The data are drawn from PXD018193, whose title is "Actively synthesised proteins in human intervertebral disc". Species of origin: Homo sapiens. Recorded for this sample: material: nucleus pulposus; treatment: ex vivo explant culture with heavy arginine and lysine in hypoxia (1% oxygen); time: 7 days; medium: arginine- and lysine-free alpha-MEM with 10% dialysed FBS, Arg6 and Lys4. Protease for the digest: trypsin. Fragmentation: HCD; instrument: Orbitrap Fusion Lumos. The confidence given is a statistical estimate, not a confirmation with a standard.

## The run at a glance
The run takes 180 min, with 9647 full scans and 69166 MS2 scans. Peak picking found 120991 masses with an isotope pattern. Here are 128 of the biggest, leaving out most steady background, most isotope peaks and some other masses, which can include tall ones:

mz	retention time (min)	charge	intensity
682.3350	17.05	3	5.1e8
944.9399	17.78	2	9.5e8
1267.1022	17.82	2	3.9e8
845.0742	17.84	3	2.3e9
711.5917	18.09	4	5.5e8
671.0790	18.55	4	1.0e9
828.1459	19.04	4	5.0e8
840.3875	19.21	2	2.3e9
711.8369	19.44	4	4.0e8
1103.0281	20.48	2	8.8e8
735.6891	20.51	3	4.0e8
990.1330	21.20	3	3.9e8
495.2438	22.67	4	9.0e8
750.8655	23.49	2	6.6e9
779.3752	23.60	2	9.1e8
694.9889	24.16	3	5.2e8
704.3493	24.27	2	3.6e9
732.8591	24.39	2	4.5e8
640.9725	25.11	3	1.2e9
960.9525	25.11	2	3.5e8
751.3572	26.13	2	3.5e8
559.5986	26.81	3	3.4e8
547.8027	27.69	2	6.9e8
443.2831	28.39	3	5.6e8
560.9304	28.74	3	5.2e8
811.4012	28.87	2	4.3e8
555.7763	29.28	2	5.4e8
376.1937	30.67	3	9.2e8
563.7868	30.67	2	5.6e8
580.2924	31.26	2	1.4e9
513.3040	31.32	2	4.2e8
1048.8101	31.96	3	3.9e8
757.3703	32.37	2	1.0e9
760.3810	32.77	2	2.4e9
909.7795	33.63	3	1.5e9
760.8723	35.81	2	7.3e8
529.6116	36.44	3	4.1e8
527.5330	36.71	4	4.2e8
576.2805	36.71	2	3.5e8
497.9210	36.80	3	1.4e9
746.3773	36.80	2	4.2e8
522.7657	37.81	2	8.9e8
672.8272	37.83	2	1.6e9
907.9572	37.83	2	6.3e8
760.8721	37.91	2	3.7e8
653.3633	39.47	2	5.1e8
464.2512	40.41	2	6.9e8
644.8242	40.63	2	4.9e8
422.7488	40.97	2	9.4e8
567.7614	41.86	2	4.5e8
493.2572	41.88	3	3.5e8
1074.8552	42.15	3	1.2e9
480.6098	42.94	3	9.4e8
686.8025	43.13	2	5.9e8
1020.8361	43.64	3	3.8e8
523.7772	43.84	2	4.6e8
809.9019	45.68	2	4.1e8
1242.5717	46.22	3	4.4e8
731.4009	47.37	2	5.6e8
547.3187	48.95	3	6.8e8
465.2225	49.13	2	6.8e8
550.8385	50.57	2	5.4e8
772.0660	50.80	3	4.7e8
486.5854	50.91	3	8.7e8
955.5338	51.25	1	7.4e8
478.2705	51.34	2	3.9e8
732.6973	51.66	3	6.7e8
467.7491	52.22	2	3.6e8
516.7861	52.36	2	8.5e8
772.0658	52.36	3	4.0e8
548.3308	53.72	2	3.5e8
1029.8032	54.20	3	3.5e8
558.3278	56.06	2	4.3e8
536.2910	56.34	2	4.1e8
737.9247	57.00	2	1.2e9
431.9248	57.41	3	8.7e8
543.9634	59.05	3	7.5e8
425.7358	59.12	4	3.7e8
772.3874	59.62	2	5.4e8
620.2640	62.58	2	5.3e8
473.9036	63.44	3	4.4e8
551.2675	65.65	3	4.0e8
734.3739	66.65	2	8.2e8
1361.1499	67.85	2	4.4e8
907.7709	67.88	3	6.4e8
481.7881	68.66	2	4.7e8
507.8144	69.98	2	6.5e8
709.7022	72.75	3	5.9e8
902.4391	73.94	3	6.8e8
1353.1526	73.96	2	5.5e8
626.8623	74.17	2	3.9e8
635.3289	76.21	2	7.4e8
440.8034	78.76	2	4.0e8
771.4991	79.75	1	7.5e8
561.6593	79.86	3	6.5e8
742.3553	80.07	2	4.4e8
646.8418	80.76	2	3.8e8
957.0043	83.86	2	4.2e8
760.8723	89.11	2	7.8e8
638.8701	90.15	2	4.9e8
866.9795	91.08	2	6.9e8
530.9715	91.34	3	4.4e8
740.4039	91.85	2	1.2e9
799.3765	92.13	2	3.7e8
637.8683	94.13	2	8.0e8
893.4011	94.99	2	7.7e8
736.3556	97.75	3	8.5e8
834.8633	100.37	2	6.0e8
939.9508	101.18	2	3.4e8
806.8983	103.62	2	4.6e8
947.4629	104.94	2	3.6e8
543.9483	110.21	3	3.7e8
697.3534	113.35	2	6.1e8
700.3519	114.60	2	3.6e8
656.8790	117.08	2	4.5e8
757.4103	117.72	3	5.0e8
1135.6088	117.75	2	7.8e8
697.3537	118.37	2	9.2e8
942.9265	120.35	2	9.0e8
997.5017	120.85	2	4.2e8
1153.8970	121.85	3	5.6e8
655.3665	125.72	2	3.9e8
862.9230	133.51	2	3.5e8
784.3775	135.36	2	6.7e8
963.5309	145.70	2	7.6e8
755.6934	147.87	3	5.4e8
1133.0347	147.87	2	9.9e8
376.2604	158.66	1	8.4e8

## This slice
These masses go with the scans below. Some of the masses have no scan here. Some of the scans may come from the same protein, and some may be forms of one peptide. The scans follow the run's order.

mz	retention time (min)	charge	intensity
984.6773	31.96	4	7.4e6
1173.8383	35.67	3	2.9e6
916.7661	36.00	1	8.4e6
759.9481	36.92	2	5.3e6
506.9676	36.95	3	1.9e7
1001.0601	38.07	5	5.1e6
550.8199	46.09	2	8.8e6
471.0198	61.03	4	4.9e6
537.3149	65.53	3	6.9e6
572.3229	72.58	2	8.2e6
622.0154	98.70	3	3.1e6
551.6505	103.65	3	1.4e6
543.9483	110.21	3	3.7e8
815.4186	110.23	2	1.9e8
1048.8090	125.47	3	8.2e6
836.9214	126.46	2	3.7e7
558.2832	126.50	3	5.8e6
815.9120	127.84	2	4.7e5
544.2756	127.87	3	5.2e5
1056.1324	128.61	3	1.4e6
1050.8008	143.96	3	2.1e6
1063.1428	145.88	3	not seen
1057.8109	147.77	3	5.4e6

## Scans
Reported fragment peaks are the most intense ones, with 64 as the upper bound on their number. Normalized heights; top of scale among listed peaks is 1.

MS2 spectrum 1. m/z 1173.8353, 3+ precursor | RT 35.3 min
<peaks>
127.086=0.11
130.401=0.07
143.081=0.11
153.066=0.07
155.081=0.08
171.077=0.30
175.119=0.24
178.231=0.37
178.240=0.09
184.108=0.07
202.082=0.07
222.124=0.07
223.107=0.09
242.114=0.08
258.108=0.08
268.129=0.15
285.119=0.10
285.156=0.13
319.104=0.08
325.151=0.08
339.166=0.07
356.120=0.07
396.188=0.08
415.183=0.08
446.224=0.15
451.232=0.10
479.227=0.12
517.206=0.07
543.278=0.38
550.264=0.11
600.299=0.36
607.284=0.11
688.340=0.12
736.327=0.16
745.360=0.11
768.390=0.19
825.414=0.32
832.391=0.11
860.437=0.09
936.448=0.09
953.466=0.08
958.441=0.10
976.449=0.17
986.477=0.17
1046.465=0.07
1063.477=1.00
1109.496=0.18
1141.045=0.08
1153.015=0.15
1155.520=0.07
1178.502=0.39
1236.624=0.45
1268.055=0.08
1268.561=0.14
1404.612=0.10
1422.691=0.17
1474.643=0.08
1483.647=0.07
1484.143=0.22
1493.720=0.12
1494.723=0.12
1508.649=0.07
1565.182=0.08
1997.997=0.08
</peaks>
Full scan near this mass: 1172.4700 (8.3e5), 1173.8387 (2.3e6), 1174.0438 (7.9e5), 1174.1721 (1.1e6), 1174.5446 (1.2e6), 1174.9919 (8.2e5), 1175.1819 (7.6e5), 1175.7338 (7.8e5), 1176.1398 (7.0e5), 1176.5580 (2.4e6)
Peptide call: GGSTSYGTGSETESPRNPSSAGSWN[Deamidated]SGSSGPGSTGNR picked at isotope +1 - 85%
From: Fibrinogen alpha chain (FGA, P02671)
Peak annotations: 175.119 [y1+], 202.082 [b3+], 242.114 [SGP internal], 285.119 [b4-H2O+], 415.183 [TESP internal], 688.340 [y7+], 745.360 [y8+], 832.391 [y9+], 958.441 [y11-H2O+], 976.449 [y11+], 1046.465 [y12-NH3+], 1063.477 [y12+], 1109.496 [y23++], 1153.015 [y24++], 1178.502 [y13+], 1268.055 [y26++], 1268.561 [y26++ M+1], 1404.612 [y29++], 1474.643 [y31-H2O++], 1483.647 [y31++], 1484.143 [y31++ M+1], 1508.649 [y16+], 1565.182 [y32++]

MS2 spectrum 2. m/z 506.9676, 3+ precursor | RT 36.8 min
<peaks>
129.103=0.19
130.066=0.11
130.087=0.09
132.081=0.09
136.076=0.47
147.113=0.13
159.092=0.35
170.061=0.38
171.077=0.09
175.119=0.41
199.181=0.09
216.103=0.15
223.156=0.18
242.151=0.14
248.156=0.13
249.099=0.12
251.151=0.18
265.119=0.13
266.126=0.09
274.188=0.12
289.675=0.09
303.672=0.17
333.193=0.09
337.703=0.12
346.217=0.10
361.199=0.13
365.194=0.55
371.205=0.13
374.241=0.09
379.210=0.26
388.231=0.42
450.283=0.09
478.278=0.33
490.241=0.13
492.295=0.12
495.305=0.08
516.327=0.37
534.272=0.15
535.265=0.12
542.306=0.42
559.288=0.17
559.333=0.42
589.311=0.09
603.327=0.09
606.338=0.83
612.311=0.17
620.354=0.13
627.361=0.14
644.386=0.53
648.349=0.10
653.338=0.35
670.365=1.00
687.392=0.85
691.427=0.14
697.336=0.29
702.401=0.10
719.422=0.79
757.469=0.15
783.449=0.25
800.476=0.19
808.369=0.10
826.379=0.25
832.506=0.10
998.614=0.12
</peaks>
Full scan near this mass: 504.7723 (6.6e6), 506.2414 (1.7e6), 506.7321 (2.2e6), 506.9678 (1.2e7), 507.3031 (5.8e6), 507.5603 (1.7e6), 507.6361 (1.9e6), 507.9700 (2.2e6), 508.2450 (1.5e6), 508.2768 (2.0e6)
Peptide call: VQHIQLLQK[Carbamyl]NVR - 90%
From: Fibrinogen alpha chain (FGA, P02671)
Peak annotations: 175.119 [y1+], 223.156 [HI-CO internal], 242.151 [IQ internal], 251.151 [HI internal], 266.126 [QH internal], 274.188 [y2+], 303.672 [b5++], 365.194 [b3+], 371.205 [y3-NH3+], 379.210 [QHI internal], 388.231 [y3+], 450.283 [a4+], 478.278 [b4+], 492.295 [HIQL internal], 542.306 [y4-NH3+], 559.333 [y4+], 589.311 [b5-NH3+], 606.338 [b5+], 670.365 [y5-NH3+], 687.392 [y5+], 691.427 [a6+], 702.401 [b6-NH3+], 719.422 [b6+], 783.449 [y6-NH3+], 800.476 [y6+], 832.506 [b7+]

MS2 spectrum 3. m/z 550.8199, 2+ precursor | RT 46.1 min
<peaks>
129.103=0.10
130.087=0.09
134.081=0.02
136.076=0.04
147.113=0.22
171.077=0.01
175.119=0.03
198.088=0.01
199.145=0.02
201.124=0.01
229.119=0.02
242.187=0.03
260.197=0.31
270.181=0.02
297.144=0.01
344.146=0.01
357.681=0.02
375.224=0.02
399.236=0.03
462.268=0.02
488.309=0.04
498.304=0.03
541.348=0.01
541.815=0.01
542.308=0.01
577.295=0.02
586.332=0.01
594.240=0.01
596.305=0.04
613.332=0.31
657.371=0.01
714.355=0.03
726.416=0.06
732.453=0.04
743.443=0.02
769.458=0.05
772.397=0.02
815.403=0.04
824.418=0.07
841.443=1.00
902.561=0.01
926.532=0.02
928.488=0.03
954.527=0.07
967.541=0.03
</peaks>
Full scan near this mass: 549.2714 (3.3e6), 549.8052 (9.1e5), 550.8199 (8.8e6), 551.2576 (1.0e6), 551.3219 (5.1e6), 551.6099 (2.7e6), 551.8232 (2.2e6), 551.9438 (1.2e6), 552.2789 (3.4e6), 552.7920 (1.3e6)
Peptide call: RLEVDIDIK - 99%
From: Fibrinogen alpha chain (FGA, P02671)
Peak annotations: 129.103 [y1-H2O+], 130.087 [y1-NH3+], 147.113 [y1+], 201.124 [EV-CO internal], 229.119 [EV internal], 242.187 [y2-H2O+], 260.197 [y2+], 344.146 [EVD internal], 375.224 [y3+], 399.236 [b3+], 488.309 [y4+], 498.304 [b4+], 541.815 [precursor-H2O++], 542.308 [precursor-NH3++], 596.305 [b5-NH3+], 613.332 [b5+], 726.416 [b6+], 824.418 [b7-NH3+], 841.443 [b7+], 926.532 [a8+], 954.527 [b8+]

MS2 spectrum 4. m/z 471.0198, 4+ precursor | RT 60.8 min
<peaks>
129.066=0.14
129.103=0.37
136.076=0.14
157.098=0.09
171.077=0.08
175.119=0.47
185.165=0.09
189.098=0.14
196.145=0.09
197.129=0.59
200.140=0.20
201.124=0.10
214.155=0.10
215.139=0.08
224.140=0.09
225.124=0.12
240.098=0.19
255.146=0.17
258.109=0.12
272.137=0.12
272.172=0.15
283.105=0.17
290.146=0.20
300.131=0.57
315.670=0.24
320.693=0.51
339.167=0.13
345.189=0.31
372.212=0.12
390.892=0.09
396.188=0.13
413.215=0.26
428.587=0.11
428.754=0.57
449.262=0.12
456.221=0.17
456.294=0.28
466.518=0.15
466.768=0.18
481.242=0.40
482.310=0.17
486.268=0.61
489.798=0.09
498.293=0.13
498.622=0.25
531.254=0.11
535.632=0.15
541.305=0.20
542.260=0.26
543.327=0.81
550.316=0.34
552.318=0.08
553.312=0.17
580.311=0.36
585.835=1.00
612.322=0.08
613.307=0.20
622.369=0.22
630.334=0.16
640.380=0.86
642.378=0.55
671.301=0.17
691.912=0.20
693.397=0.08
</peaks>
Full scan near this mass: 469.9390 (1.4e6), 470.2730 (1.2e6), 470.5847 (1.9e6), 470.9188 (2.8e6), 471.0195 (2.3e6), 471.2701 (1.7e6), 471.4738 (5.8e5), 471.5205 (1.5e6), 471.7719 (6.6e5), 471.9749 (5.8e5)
Peptide call: QLEQVIAKDLLPSRDR - 99%
From: Fibrinogen alpha chain (FGA, P02671)
Peak annotations: 175.119 [y1+], 200.140 [AK internal], 214.155 [a2+], 224.140 [b2-H2O+], 225.124 [b2-NH3+], 240.098 [EQ-H2O internal], 258.109 [EQ internal], 272.137 [y2-H2O+], 290.146 [y2+], 315.670 [y5++], 372.212 [y6++], 390.892 [y10+++], 428.587 [y11+++], 428.754 [y7++], 456.221 [PSRD internal], 466.518 [precursor-H2O++++], 466.768 [precursor-NH3++++], 481.242 [b4-H2O+], 486.268 [y8++], 541.305 [y9-H2O++], 550.316 [y9++], 580.311 [b5-H2O+], 585.835 [y10++], 612.322 [y5-H2O+], 613.307 [y5-NH3+], 630.334 [y5+], 642.378 [y11++], 691.912 [y12++], 693.397 [b6-H2O+]

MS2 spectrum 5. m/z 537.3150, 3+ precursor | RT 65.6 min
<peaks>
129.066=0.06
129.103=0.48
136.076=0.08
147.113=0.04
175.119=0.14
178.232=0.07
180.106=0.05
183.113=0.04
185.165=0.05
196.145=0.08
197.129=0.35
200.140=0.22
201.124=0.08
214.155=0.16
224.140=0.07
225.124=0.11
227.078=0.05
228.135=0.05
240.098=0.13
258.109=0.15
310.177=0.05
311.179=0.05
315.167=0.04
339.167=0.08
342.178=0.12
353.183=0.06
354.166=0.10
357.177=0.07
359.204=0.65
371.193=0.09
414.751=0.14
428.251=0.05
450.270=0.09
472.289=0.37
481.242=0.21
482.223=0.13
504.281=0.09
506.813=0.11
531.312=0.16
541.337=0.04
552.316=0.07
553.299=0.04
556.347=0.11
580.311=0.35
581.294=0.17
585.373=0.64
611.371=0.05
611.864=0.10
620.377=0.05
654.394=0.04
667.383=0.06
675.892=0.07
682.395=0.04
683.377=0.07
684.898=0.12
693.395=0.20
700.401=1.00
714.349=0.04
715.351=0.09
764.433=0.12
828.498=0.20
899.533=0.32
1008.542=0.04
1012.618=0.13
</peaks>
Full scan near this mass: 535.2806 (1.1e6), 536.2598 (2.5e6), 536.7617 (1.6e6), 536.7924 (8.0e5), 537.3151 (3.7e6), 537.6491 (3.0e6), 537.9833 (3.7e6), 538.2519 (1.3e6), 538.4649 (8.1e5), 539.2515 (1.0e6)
Compared with scan 4, this peptide measures about 271.13 Da lighter. Shared peaks include that scan's y1+. Moved by the same mass, divided by the ion's charge: scan 4's y5+ to 359.204 (y3+ here), y5++ to 180.106 (y3++ here), y9++ to 414.751 (y7++ here), y10++ to 450.270 (y8++ here), y11++ to 506.813 (y9++ here).
Peptide call: QLEQVIAKDLLPSR - 99%
From: Fibrinogen alpha chain (FGA, P02671)
Peak annotations: 175.119 [y1+], 180.106 [y3++], 200.140 [AK internal], 214.155 [a2+], 224.140 [b2-H2O+], 225.124 [b2-NH3+], 228.135 [y4-NH3++], 240.098 [EQ-H2O internal], 258.109 [EQ internal], 315.167 [AKD internal], 339.167 [EQV-H2O internal], 342.178 [y3-NH3+], 353.183 [b3-H2O+], 354.166 [b3-NH3+], 357.177 [EQV internal], 359.204 [y3+], 371.193 [b3+], 414.751 [y7++], 428.251 [IAKD internal], 450.270 [y8++], 472.289 [y4+], 481.242 [b4-H2O+], 482.223 [b4-NH3+], 504.281 [b9-H2O++], 506.813 [y9++], 531.312 [precursor-H2O+++], 556.347 [y10++], 580.311 [b5-H2O+], 581.294 [b5-NH3+], 585.373 [y5+], 611.371 [y11-H2O++], 611.864 [y11-NH3++], 620.377 [y11++], 675.892 [y12-H2O++], 682.395 [y6-H2O+], 683.377 [y6-NH3+], 684.898 [y12++], 693.395 [b6-H2O+], 700.401 [y6+], 764.433 [b7-H2O+], 828.498 [y7+], 899.533 [y8+], 1008.542 [b9-NH3+], 1012.618 [y9+]

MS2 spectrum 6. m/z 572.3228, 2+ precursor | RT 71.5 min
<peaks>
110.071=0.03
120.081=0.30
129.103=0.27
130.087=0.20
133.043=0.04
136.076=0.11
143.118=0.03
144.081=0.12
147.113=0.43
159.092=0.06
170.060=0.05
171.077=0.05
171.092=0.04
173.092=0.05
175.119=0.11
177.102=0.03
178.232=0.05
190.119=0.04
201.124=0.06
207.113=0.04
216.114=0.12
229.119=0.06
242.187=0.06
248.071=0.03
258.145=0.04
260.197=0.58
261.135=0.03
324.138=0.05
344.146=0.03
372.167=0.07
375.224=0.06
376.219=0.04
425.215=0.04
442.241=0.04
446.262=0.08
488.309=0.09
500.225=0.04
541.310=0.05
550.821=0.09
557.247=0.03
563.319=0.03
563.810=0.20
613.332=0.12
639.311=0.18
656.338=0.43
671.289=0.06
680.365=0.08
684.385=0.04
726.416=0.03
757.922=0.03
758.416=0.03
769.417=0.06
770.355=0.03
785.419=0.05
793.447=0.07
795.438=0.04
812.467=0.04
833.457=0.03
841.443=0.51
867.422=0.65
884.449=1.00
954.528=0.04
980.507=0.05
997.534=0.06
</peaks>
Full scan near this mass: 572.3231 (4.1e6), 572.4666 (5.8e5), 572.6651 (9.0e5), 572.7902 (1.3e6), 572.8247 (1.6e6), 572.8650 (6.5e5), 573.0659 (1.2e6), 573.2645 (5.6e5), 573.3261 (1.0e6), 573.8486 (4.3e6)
Against scan 3, this peptide measures about 43.01 Da heavier. Recurring here: that scan's y1+, y2+, y3+ and y4+. Shifted by that mass: scan 3's b3+ to 442.241, b4+ to 541.310, b5+ to 656.338, b6+ to 769.417, b7+ to 884.449.
Peptide call: [Carbamyl]-RLEVDIDIK - 80%
From: Fibrinogen alpha chain (FGA, P02671), if the peptide is right
Peak annotations: 129.103 [y1-H2O+], 130.087 [y1-NH3+], 147.113 [y1+], 201.124 [EV-CO internal], 229.119 [EV internal], 242.187 [y2-H2O+], 260.197 [y2+], 344.146 [EVD internal], 375.224 [y3+], 425.215 [b3-NH3+], 442.241 [b3+], 488.309 [y4+], 541.310 [b4+], 563.319 [precursor-H2O++], 563.810 [precursor-NH3++], 639.311 [b5-NH3+], 656.338 [b5+], 769.417 [b6+], 867.422 [b7-NH3+], 884.449 [b7+], 980.507 [b8-NH3+], 997.534 [b8+]

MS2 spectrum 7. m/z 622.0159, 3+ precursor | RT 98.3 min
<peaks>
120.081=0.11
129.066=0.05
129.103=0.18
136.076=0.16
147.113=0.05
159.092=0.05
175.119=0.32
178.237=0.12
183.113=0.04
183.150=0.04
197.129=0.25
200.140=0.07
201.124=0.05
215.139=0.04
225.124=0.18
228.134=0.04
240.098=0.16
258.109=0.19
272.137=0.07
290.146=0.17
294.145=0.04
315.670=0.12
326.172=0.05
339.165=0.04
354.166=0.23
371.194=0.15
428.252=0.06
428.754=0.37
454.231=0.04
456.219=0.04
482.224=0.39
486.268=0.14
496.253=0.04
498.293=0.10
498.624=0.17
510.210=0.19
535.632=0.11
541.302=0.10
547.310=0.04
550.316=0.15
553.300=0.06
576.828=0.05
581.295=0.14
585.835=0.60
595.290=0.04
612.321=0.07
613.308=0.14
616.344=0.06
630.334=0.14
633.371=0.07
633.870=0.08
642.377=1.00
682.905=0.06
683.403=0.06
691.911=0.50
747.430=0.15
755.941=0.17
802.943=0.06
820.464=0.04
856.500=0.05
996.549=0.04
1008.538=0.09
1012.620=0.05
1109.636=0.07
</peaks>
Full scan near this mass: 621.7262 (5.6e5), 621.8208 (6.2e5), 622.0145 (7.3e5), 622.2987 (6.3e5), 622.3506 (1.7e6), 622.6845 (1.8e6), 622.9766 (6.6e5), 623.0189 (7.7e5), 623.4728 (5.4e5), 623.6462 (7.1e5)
Relative to scan 4, the neutral mass is about 17.02 Da lighter. Shared peaks include scan 4's y5+, y5++, y7++, y8++, y9++, y10++, y11++ and y12++.
Peptide call: [Gln->pyro-Glu]-QLEQVIAKDLLPSRDR - 99%
From: Fibrinogen alpha chain (FGA, P02671)
Peak annotations: 175.119 [y1+], 197.129 [a2+], 200.140 [AK internal], 225.124 [b2+], 228.134 [QV internal], 240.098 [EQ-H2O internal], 258.109 [EQ internal], 272.137 [y2-H2O+], 290.146 [y2+], 315.670 [y5++], 326.172 [a3+], 354.166 [b3+], 371.194 [LEQ internal], 428.252 [IAKD internal], 428.754 [y7++], 454.231 [a4+], 456.219 [PSRD internal], 482.224 [b4+], 486.268 [y8++], 547.310 [y14+++], 550.316 [y9++], 553.300 [a5+], 576.828 [y10-H2O++], 581.295 [b5+], 585.835 [y10++], 612.321 [y5-H2O+], 613.308 [y5-NH3+], 616.344 [precursor-NH3+++], 630.334 [y5+], 633.371 [y11-H2O++], 633.870 [y11-H2O++ M+1], 642.377 [y11++], 682.905 [y12-H2O++], 683.403 [y12-NH3++], 691.911 [y12++], 747.430 [y13-NH3++], 755.941 [y13++], 820.464 [y14++], 856.500 [y7+], 1008.538 [b9+]

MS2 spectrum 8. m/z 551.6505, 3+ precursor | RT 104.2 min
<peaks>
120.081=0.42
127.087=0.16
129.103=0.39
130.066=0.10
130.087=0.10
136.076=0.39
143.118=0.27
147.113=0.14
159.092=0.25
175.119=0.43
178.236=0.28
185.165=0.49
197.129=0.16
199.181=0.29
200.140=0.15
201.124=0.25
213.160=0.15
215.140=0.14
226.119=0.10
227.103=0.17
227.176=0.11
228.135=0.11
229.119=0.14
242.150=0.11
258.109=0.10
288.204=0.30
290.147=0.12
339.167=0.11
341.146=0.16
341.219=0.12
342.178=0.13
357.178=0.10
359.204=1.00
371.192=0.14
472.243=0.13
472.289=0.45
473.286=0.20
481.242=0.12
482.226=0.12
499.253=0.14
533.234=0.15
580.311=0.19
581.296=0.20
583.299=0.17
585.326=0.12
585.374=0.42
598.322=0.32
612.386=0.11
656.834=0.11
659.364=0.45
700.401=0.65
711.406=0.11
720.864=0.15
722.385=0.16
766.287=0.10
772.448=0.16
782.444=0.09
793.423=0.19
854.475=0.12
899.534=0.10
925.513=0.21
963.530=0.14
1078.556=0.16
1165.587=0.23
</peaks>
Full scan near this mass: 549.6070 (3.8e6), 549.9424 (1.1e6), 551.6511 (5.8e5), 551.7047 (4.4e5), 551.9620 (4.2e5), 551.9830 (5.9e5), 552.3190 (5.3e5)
Compared with scan 5, this peptide measures about 43.01 Da heavier. Recurring here: that scan's b3+, y1+, y3+, y4+, y5+ and y6+.
Peptide call: QLEQVIAK[Carbamyl]DLLPSR - 90%
From: Fibrinogen alpha chain (FGA, P02671)
Peak annotations: 175.119 [y1+], 228.135 [y4-NH3++], 242.150 [b2+], 339.167 [EQV-H2O internal], 341.219 [QVI internal], 342.178 [y3-NH3+], 357.178 [EQV internal], 359.204 [y3+], 371.192 [b3+], 472.289 [y4+], 481.242 [b4-H2O+], 482.226 [b4-NH3+], 499.253 [b4+], 580.311 [b5-H2O+], 581.296 [b5-NH3+], 585.374 [y5+], 598.322 [b5+], 700.401 [y6+], 711.406 [b6+], 782.444 [b7+], 854.475 [y7-NH3+], 925.513 [y8-NH3+]

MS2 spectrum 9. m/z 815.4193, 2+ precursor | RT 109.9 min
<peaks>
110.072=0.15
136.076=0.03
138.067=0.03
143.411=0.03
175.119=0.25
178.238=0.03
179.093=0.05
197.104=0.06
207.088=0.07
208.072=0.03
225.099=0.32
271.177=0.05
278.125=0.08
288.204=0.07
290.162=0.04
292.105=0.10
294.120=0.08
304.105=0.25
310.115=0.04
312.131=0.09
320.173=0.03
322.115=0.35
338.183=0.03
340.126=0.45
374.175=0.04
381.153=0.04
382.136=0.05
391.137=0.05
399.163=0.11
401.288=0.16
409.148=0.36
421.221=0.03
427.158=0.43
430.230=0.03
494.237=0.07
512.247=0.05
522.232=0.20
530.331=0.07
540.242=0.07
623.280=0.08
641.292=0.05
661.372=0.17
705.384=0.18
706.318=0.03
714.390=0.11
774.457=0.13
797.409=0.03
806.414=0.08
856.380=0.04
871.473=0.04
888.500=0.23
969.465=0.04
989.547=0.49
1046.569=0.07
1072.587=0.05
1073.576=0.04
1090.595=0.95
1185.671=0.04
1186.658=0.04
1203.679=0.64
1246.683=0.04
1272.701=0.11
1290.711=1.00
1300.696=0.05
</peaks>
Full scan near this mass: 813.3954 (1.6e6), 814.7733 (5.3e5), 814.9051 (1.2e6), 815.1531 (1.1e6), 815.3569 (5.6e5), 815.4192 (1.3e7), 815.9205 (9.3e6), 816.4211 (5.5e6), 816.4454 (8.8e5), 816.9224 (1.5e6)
Peptide call: DSHSLTTNIMEILR - 99%
From: Fibrinogen alpha chain (FGA, P02671)
Peak annotations: 110.072 [H immonium], 175.119 [y1+], 197.104 [SH-CO internal], 207.088 [SH-H2O internal], 225.099 [SH internal], 271.177 [y2-NH3+], 288.204 [y2+], 312.131 [a3+], 320.173 [HSL-H2O internal], 322.115 [b3-H2O+], 338.183 [HSL internal], 340.126 [b3+], 374.175 [IME internal], 399.163 [a4+], 401.288 [y3+], 409.148 [b4-H2O+], 427.158 [b4+], 430.230 [LTTN internal], 512.247 [a5+], 522.232 [b5-H2O+], 530.331 [y4+], 540.242 [b5+], 623.280 [b6-H2O+], 641.292 [b6+], 661.372 [y5+], 705.384 [y12-H2O++], 714.390 [y12++], 774.457 [y6+], 806.414 [precursor-H2O++], 856.380 [b8+], 871.473 [y7-NH3+], 888.500 [y7+], 969.465 [b9+], 989.547 [y8+], 1072.587 [y9-H2O+], 1073.576 [y9-NH3+], 1090.595 [y9+], 1185.671 [y10-H2O+], 1186.658 [y10-NH3+], 1203.679 [y10+], 1272.701 [y11-H2O+], 1290.711 [y11+]

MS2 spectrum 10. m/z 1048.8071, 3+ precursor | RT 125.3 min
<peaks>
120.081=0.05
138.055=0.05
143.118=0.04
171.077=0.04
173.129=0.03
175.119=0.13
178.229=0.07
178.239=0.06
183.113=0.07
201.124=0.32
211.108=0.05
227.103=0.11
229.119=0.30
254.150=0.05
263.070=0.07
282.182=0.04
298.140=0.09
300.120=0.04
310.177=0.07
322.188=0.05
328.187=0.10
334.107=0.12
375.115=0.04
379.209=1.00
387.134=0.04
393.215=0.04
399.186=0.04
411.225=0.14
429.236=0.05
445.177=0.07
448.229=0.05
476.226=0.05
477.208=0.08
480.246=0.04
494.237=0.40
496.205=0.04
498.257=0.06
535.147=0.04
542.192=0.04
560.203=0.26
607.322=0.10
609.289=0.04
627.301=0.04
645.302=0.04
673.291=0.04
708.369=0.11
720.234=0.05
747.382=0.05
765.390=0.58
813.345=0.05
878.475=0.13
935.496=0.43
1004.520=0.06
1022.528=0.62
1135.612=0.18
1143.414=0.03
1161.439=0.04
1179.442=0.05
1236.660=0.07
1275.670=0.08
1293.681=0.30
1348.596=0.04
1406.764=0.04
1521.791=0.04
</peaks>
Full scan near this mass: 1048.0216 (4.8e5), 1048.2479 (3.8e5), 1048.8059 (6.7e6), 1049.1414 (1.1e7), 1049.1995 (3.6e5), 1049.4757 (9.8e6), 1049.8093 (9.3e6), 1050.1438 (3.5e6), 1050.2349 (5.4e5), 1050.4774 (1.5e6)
Peptide call: EVVTSEDGSDC[Carbamidomethyl]PEAM[Oxidation]DLGTLSGIGTLDGFR - 99%
From: Fibrinogen alpha chain (FGA, P02671)
Peak annotations: 120.081 [F immonium], 175.119 [y1+], 201.124 [a2+], 211.108 [b2-H2O+], 227.103 [PE internal], 229.119 [b2+], 263.070 [M[Oxidation]D internal], 298.140 [PEA internal], 310.177 [b3-H2O+], 322.188 [y2+], 328.187 [b3+], 334.107 [AM[Oxidation]D internal], 375.115 [DGSD internal], 379.209 [y3+], 387.134 [C[Carbamidomethyl]PE internal], 411.225 [b4-H2O+], 429.236 [b4+], 445.177 [PEAM[Oxidation] internal], 476.226 [y4-H2O+], 477.208 [y4-NH3+], 494.237 [y4+], 498.257 [b5-H2O+], 560.203 [PEAM[Oxidation]D internal], 607.322 [y5+], 627.301 [b6-H2O+], 673.291 [PEAM[Oxidation]DL internal], 708.369 [y6+], 747.382 [y7-H2O+], 765.390 [y7+], 878.475 [y8+], 935.496 [y9+], 1004.520 [y10-H2O+], 1022.528 [y10+], 1135.612 [y11+], 1161.439 [b11-H2O+], 1179.442 [b11+], 1236.660 [y12+], 1275.670 [y13-H2O+], 1293.681 [y13+], 1406.764 [y14+], 1521.791 [y15+]

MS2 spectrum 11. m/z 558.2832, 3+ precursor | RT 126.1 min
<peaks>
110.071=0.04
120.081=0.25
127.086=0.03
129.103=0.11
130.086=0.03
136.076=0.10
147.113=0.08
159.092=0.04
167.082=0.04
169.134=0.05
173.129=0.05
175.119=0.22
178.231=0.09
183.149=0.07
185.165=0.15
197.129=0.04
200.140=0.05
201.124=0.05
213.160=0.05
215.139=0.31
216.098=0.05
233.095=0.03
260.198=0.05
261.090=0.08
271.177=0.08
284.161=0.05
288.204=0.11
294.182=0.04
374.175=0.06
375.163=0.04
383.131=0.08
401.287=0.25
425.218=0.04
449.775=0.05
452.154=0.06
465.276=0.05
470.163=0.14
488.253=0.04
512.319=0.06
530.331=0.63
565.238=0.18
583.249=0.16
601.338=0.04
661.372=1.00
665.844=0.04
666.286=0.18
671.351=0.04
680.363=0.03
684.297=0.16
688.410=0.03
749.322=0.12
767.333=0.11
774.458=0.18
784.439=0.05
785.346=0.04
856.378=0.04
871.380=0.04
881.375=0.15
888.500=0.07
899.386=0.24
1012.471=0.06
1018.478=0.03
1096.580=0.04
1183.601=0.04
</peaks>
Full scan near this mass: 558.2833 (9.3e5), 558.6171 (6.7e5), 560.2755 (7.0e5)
Relative to scan 9, the neutral mass is about 43.00 Da heavier. Shared peaks include scan 9's y1+, y2+, y3+, y4+, y5+, y6+ and y7+. Shifted by that mass: that scan's b3+ to 383.131, b4+ to 470.163, b5+ to 583.249, b6+ to 684.297, b8+ to 899.386.
Peptide call: [Carbamyl]-DSHSLTTNIMEILR - 85%
From: Fibrinogen alpha chain (FGA, P02671)
Peak annotations: 110.071 [H immonium], 173.129 [SL-CO internal], 175.119 [y1+], 197.129 [LT-H2O internal], 201.124 [SL internal], 215.139 [LT internal], 216.098 [TN internal], 233.095 [ME-CO internal], 261.090 [ME internal], 271.177 [y2-NH3+], 288.204 [y2+], 374.175 [IME internal], 383.131 [b3+], 401.287 [y3+], 425.218 [SHSL internal], 452.154 [b4-H2O+], 470.163 [b4+], 512.319 [y4-H2O+], 530.331 [y4+], 565.238 [b5-H2O+], 583.249 [b5+], 661.372 [y5+], 666.286 [b6-H2O+], 684.297 [b6+], 767.333 [b7-H2O+], 774.458 [y6+], 785.346 [b7+], 881.375 [b8-H2O+], 888.500 [y7+], 899.386 [b8+], 1012.471 [b9+]

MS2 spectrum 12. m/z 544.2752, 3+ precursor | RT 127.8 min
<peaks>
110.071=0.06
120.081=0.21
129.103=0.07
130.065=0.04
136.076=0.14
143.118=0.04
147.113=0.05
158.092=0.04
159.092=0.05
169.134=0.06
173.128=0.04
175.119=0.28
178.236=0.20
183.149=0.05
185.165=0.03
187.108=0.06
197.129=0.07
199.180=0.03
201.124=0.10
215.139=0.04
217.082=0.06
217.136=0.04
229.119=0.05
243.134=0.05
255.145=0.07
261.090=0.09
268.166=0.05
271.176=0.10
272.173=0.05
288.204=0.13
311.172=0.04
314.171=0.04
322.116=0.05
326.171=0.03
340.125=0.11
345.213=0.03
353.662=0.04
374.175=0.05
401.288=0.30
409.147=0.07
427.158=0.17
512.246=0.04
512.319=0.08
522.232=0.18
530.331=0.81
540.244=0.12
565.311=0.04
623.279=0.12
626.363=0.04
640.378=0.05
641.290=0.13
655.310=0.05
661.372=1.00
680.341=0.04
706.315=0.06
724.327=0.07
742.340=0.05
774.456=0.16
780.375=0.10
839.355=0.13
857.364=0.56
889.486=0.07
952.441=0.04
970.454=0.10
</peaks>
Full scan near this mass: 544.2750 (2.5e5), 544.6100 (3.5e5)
Relative to scan 9, the neutral mass is about 0.98 Da heavier. The peaks in common include that scan's b5+, b6+, y1+, y2+, y3+, y4+, y5+ and y6+. Moved by the same mass: scan 9's b8+ to 857.364, b9+ to 970.454, y7+ to 889.486.
Peptide call: DSHSLTTN[Deamidated]IMEILR - 99%
From: Fibrinogen alpha chain (FGA, P02671)
Peak annotations: 110.071 [H immonium], 158.092 [y1-NH3+], 173.128 [SL-CO internal], 175.119 [y1+], 197.129 [LT-H2O internal], 201.124 [SL internal], 215.139 [LT internal], 217.082 [TN[Deamidated] internal], 229.119 [N[Deamidated]I internal], 243.134 [EI internal], 261.090 [ME internal], 271.176 [y2-NH3+], 288.204 [y2+], 322.116 [b3-H2O+], 340.125 [b3+], 374.175 [IME internal], 401.288 [y3+], 409.147 [b4-H2O+], 427.158 [b4+], 512.246 [a5+], 512.319 [y4-H2O+], 522.232 [b5-H2O+], 530.331 [y4+], 540.244 [b5+], 623.279 [b6-H2O+], 641.290 [b6+], 661.372 [y5+], 724.327 [b7-H2O+], 742.340 [b7+], 774.456 [y6+], 839.355 [b8-H2O+], 857.364 [b8+], 889.486 [y7+], 952.441 [b9-H2O+], 970.454 [b9+]

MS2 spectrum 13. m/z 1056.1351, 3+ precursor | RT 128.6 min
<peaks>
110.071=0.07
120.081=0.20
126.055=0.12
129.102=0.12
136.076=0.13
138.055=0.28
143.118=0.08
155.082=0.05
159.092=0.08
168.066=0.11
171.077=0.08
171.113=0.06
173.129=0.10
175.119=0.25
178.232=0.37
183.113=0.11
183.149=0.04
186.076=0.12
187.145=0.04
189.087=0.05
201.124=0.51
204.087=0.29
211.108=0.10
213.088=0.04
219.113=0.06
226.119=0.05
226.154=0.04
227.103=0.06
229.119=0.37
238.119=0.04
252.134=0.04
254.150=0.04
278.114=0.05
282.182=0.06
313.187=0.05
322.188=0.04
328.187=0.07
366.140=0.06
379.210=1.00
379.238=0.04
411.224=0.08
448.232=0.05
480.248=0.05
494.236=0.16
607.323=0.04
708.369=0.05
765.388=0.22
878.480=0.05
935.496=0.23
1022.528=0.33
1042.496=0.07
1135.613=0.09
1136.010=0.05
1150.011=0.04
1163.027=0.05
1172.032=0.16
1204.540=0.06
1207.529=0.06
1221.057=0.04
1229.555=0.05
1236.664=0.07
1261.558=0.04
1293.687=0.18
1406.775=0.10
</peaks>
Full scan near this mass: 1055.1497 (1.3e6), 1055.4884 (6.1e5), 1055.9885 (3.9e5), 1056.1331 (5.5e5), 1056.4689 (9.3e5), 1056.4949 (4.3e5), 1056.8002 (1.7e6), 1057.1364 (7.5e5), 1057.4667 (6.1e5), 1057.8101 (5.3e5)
Relative to scan 10, the neutral mass is about 21.98 Da heavier. Recurring here: scan 10's y7+, y8+, y9+, y10+, y11+, y12+, y13+ and y14+.
Peptide call: EVVTSEDGSDC[Carbamidomethyl]PEAM[Oxidation]DLGTLSGIGTLDGFR + a sodium ion in place of a proton (+21.982 Da) (site open) - 60%; else EVVTSEDGSDC[Carbamidomethyl]P[Oxidation]EAMDLGTLSGIGTLDGFR plus a sodium ion in place of a proton (+21.982 Da), site not determined - 25%
Positional isomers that this scan does not fully resolve.
From: Fibrinogen alpha chain (FGA, P02671)
Peak annotations (first sequence): 120.081 [F immonium], 143.118 [LG-CO internal], 171.077 [TS-H2O internal], 171.113 [LG internal], 175.119 [y1+], 189.087 [TS internal], 201.124 [a2+], 211.108 [b2-H2O+], 227.103 [PE internal], 229.119 [b2+], 322.188 [y2+], 328.187 [b3+], 379.210 [y3+], 411.224 [b4-H2O+], 494.236 [y4+], 607.323 [y5+], 708.369 [y6+], 765.388 [y7+], 878.480 [y8+], 935.496 [y9+], 1022.528 [y10+], 1135.613 [y11+], 1236.664 [y12+], 1293.687 [y13+], 1406.775 [y14+]

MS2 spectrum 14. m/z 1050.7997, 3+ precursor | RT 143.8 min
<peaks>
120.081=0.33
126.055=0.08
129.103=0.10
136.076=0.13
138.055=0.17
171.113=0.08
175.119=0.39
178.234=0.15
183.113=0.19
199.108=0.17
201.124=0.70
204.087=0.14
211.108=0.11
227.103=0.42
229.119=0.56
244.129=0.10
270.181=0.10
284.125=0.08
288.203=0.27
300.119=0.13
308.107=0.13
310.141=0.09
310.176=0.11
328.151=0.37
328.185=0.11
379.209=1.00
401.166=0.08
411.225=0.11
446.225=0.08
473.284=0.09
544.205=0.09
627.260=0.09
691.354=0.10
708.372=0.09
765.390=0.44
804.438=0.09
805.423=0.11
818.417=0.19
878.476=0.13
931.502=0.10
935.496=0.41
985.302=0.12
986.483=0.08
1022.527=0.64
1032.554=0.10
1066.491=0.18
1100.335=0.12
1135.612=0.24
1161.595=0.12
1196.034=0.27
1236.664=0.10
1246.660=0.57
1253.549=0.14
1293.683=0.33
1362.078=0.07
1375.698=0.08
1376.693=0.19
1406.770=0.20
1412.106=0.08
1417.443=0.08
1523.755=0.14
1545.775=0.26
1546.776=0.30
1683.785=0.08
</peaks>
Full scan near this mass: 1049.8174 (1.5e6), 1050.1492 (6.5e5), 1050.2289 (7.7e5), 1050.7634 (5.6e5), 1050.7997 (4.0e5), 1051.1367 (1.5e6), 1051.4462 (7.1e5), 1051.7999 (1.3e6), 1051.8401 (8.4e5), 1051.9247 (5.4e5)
Compared with scan 10, this peptide measures about 5.98 Da heavier. Shared peaks include that scan's y7+, y8+, y9+, y10+, y11+, y12+, y13+ and y14+.
Peptide call: EVVTSEDGSDC[Carbamidomethyl]PEAMDLGTLSGIGTLDGFR with a sodium ion in place of a proton (+21.982 Da); the site is not settled - 90%
From: Fibrinogen alpha chain (FGA, P02671)
Peak annotations: 120.081 [F immonium], 171.113 [LG internal], 175.119 [y1+], 201.124 [a2+], 211.108 [b2-H2O+], 229.119 [b2+], 310.176 [b3-H2O+], 328.185 [b3+], 379.209 [y3+], 411.225 [b4-H2O+], 708.372 [y6+], 765.390 [y7+], 878.476 [y8+], 935.496 [y9+], 986.483 [y19++], 1022.527 [y10+], 1066.491 [y20++], 1135.612 [y11+], 1196.034 [y23++], 1236.664 [y12+], 1253.549 [y24++], 1293.683 [y13+], 1406.770 [y14+], 1412.106 [y27++]

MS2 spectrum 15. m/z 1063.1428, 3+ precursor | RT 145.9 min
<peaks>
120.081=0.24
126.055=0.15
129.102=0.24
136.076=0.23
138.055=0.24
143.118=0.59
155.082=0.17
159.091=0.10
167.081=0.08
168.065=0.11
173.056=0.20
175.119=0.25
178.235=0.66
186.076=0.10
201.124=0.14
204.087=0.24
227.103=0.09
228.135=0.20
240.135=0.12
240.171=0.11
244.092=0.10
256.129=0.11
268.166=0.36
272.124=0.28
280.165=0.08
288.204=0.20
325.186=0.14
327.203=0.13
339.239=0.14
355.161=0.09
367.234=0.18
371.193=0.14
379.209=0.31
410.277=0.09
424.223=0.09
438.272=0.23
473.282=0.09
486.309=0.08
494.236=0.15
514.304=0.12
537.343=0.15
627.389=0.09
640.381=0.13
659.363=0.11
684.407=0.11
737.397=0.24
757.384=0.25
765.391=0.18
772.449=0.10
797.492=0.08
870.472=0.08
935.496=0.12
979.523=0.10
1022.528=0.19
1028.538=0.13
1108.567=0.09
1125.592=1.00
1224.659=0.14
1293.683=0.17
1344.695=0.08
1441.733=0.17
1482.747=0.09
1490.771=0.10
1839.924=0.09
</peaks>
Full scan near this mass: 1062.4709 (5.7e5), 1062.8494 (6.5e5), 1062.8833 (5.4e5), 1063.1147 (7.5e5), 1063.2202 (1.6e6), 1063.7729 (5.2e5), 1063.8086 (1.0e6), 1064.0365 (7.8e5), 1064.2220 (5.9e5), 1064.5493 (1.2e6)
Peptide call: [Carbamyl]-EVVTSEDGSDC[Carbamidomethyl]PEAM[Oxidation]DLGTLSGIGTLDGFR - 25%; else [Carbamyl]-EVVTSEDGSDC[Carbamidomethyl]P[Oxidation]EAMDLGTLSGIGTLDGFR - 10%
Positional isomers that this scan does not fully resolve.
From: Fibrinogen alpha chain (FGA, P02671), if the peptide is right
Peak annotations (first sequence): 120.081 [F immonium], 173.056 [b1+], 175.119 [y1+], 272.124 [b2+], 371.193 [b3+], 379.209 [y3+], 494.236 [y4+], 765.391 [y7+], 935.496 [y9+], 1022.528 [y10+], 1293.683 [y13+]

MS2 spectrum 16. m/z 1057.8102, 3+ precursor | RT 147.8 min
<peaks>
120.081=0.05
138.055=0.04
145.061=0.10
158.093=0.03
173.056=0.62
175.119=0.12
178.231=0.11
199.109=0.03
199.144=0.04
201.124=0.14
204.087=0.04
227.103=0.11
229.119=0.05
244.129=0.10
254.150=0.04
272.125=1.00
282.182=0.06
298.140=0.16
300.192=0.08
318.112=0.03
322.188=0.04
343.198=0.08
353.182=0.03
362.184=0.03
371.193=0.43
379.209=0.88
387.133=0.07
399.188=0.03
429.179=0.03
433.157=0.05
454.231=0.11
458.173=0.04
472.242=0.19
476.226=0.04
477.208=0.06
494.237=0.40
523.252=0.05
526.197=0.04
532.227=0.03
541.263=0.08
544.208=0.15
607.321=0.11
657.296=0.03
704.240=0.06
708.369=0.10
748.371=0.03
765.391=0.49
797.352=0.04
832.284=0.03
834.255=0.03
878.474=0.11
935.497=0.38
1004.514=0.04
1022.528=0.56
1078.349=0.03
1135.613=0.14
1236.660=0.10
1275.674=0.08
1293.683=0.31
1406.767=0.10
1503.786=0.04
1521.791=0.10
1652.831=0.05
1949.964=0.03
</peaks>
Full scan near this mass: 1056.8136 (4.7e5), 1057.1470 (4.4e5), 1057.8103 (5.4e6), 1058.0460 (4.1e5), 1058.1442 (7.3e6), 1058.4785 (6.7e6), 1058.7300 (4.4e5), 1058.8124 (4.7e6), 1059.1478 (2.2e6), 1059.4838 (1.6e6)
Compared with scan 14, the neutral mass is about 21.03 Da heavier. Recurring here: scan 14's y7+, y8+, y9+, y10+, y11+, y12+, y13+ and y14+.
Peptide call: [Carbamyl]-EVVTSEDGSDC[Carbamidomethyl]PEAMDLGTLSGIGTLDGFR - 90%
From: Fibrinogen alpha chain (FGA, P02671)
Peak annotations: 120.081 [F immonium], 145.061 [a1+], 158.093 [y1-NH3+], 173.056 [b1+], 175.119 [y1+], 199.109 [PE-CO internal], 199.144 [VV internal], 201.124 [VT internal], 227.103 [PE internal], 229.119 [DL internal], 244.129 [a2+], 272.125 [b2+], 282.182 [VVT-H2O internal], 298.140 [PEA internal], 300.192 [VVT internal], 318.112 [AMD internal], 322.188 [y2+], 343.198 [a3+], 353.182 [b3-H2O+], 362.184 [y3-NH3+], 371.193 [b3+], 379.209 [y3+], 387.133 [C[Carbamidomethyl]PE internal], 429.179 [PEAM internal], 433.157 [TSED internal], 454.231 [b4-H2O+], 458.173 [C[Carbamidomethyl]PEA internal], 472.242 [b4+], 476.226 [y4-H2O+], 477.208 [y4-NH3+], 494.237 [y4+], 541.263 [b5-H2O+], 544.208 [PEAMD internal], 607.321 [y5+], 657.296 [PEAMDL internal], 708.369 [y6+], 748.371 [y7-NH3+], 765.391 [y7+], 878.474 [y8+], 935.497 [y9+], 1004.514 [y10-H2O+], 1022.528 [y10+], 1135.613 [y11+], 1236.660 [y12+], 1275.674 [y13-H2O+], 1293.683 [y13+], 1406.767 [y14+], 1503.786 [y15-H2O+], 1521.791 [y15+], 1652.831 [y16+], 1949.964 [y19+]

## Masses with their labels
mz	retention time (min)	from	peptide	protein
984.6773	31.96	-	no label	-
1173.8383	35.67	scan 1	GGSTSYGTGSETESPRNPSSAGSWN[Deamidated]SGSSGPGSTGNR picked at isotope +1	FGA
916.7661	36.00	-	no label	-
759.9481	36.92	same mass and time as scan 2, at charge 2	VQHIQLLQK[Carbamyl]NVR	FGA
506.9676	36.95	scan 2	VQHIQLLQK[Carbamyl]NVR	FGA
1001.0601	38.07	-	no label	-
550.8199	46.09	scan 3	RLEVDIDIK	FGA
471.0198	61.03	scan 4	QLEQVIAKDLLPSRDR	FGA
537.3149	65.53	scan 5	QLEQVIAKDLLPSR	FGA
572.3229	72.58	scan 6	[Carbamyl]-RLEVDIDIK (uncertain)	FGA, if the peptide is right
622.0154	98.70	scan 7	[Gln->pyro-Glu]-QLEQVIAKDLLPSRDR	FGA
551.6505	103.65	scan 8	QLEQVIAK[Carbamyl]DLLPSR	FGA
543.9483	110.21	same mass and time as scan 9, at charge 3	DSHSLTTNIMEILR	FGA
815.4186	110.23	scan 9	DSHSLTTNIMEILR	FGA
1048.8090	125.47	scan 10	EVVTSEDGSDC[Carbamidomethyl]PEAM[Oxidation]DLGTLSGIGTLDGFR	FGA
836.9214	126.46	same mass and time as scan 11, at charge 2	[Carbamyl]-DSHSLTTNIMEILR	FGA
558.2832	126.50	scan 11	[Carbamyl]-DSHSLTTNIMEILR	FGA
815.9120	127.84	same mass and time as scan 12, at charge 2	DSHSLTTN[Deamidated]IMEILR	FGA
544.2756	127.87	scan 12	DSHSLTTN[Deamidated]IMEILR	FGA
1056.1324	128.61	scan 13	EVVTSEDGSDC[Carbamidomethyl]PEAM[Oxidation]DLGTLSGIGTLDGFR and a sodium ion in place of a proton (+21.982 Da), position not fixed by the fragments (site uncertain)	FGA
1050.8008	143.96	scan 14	EVVTSEDGSDC[Carbamidomethyl]PEAMDLGTLSGIGTLDGFR plus a sodium ion in place of a proton (+21.982 Da), site not determined	FGA
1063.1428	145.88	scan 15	[Carbamyl]-EVVTSEDGSDC[Carbamidomethyl]PEAM[Oxidation]DLGTLSGIGTLDGFR (only a guess)	FGA, if the peptide is right
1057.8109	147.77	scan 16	[Carbamyl]-EVVTSEDGSDC[Carbamidomethyl]PEAMDLGTLSGIGTLDGFR	FGA

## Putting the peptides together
- Scans 1, 2, 3, 4, 5, 7, 8, 9, 10, 11, 12, 13, 14 and 16: 7 peptides of Fibrinogen alpha chain (FGA, P02671). These scans cover residues 101-114, 149-160, 168-176, 203-218, 272-308 and 481-510 of its 866 residues. Scans 6 and 15 may belong here too.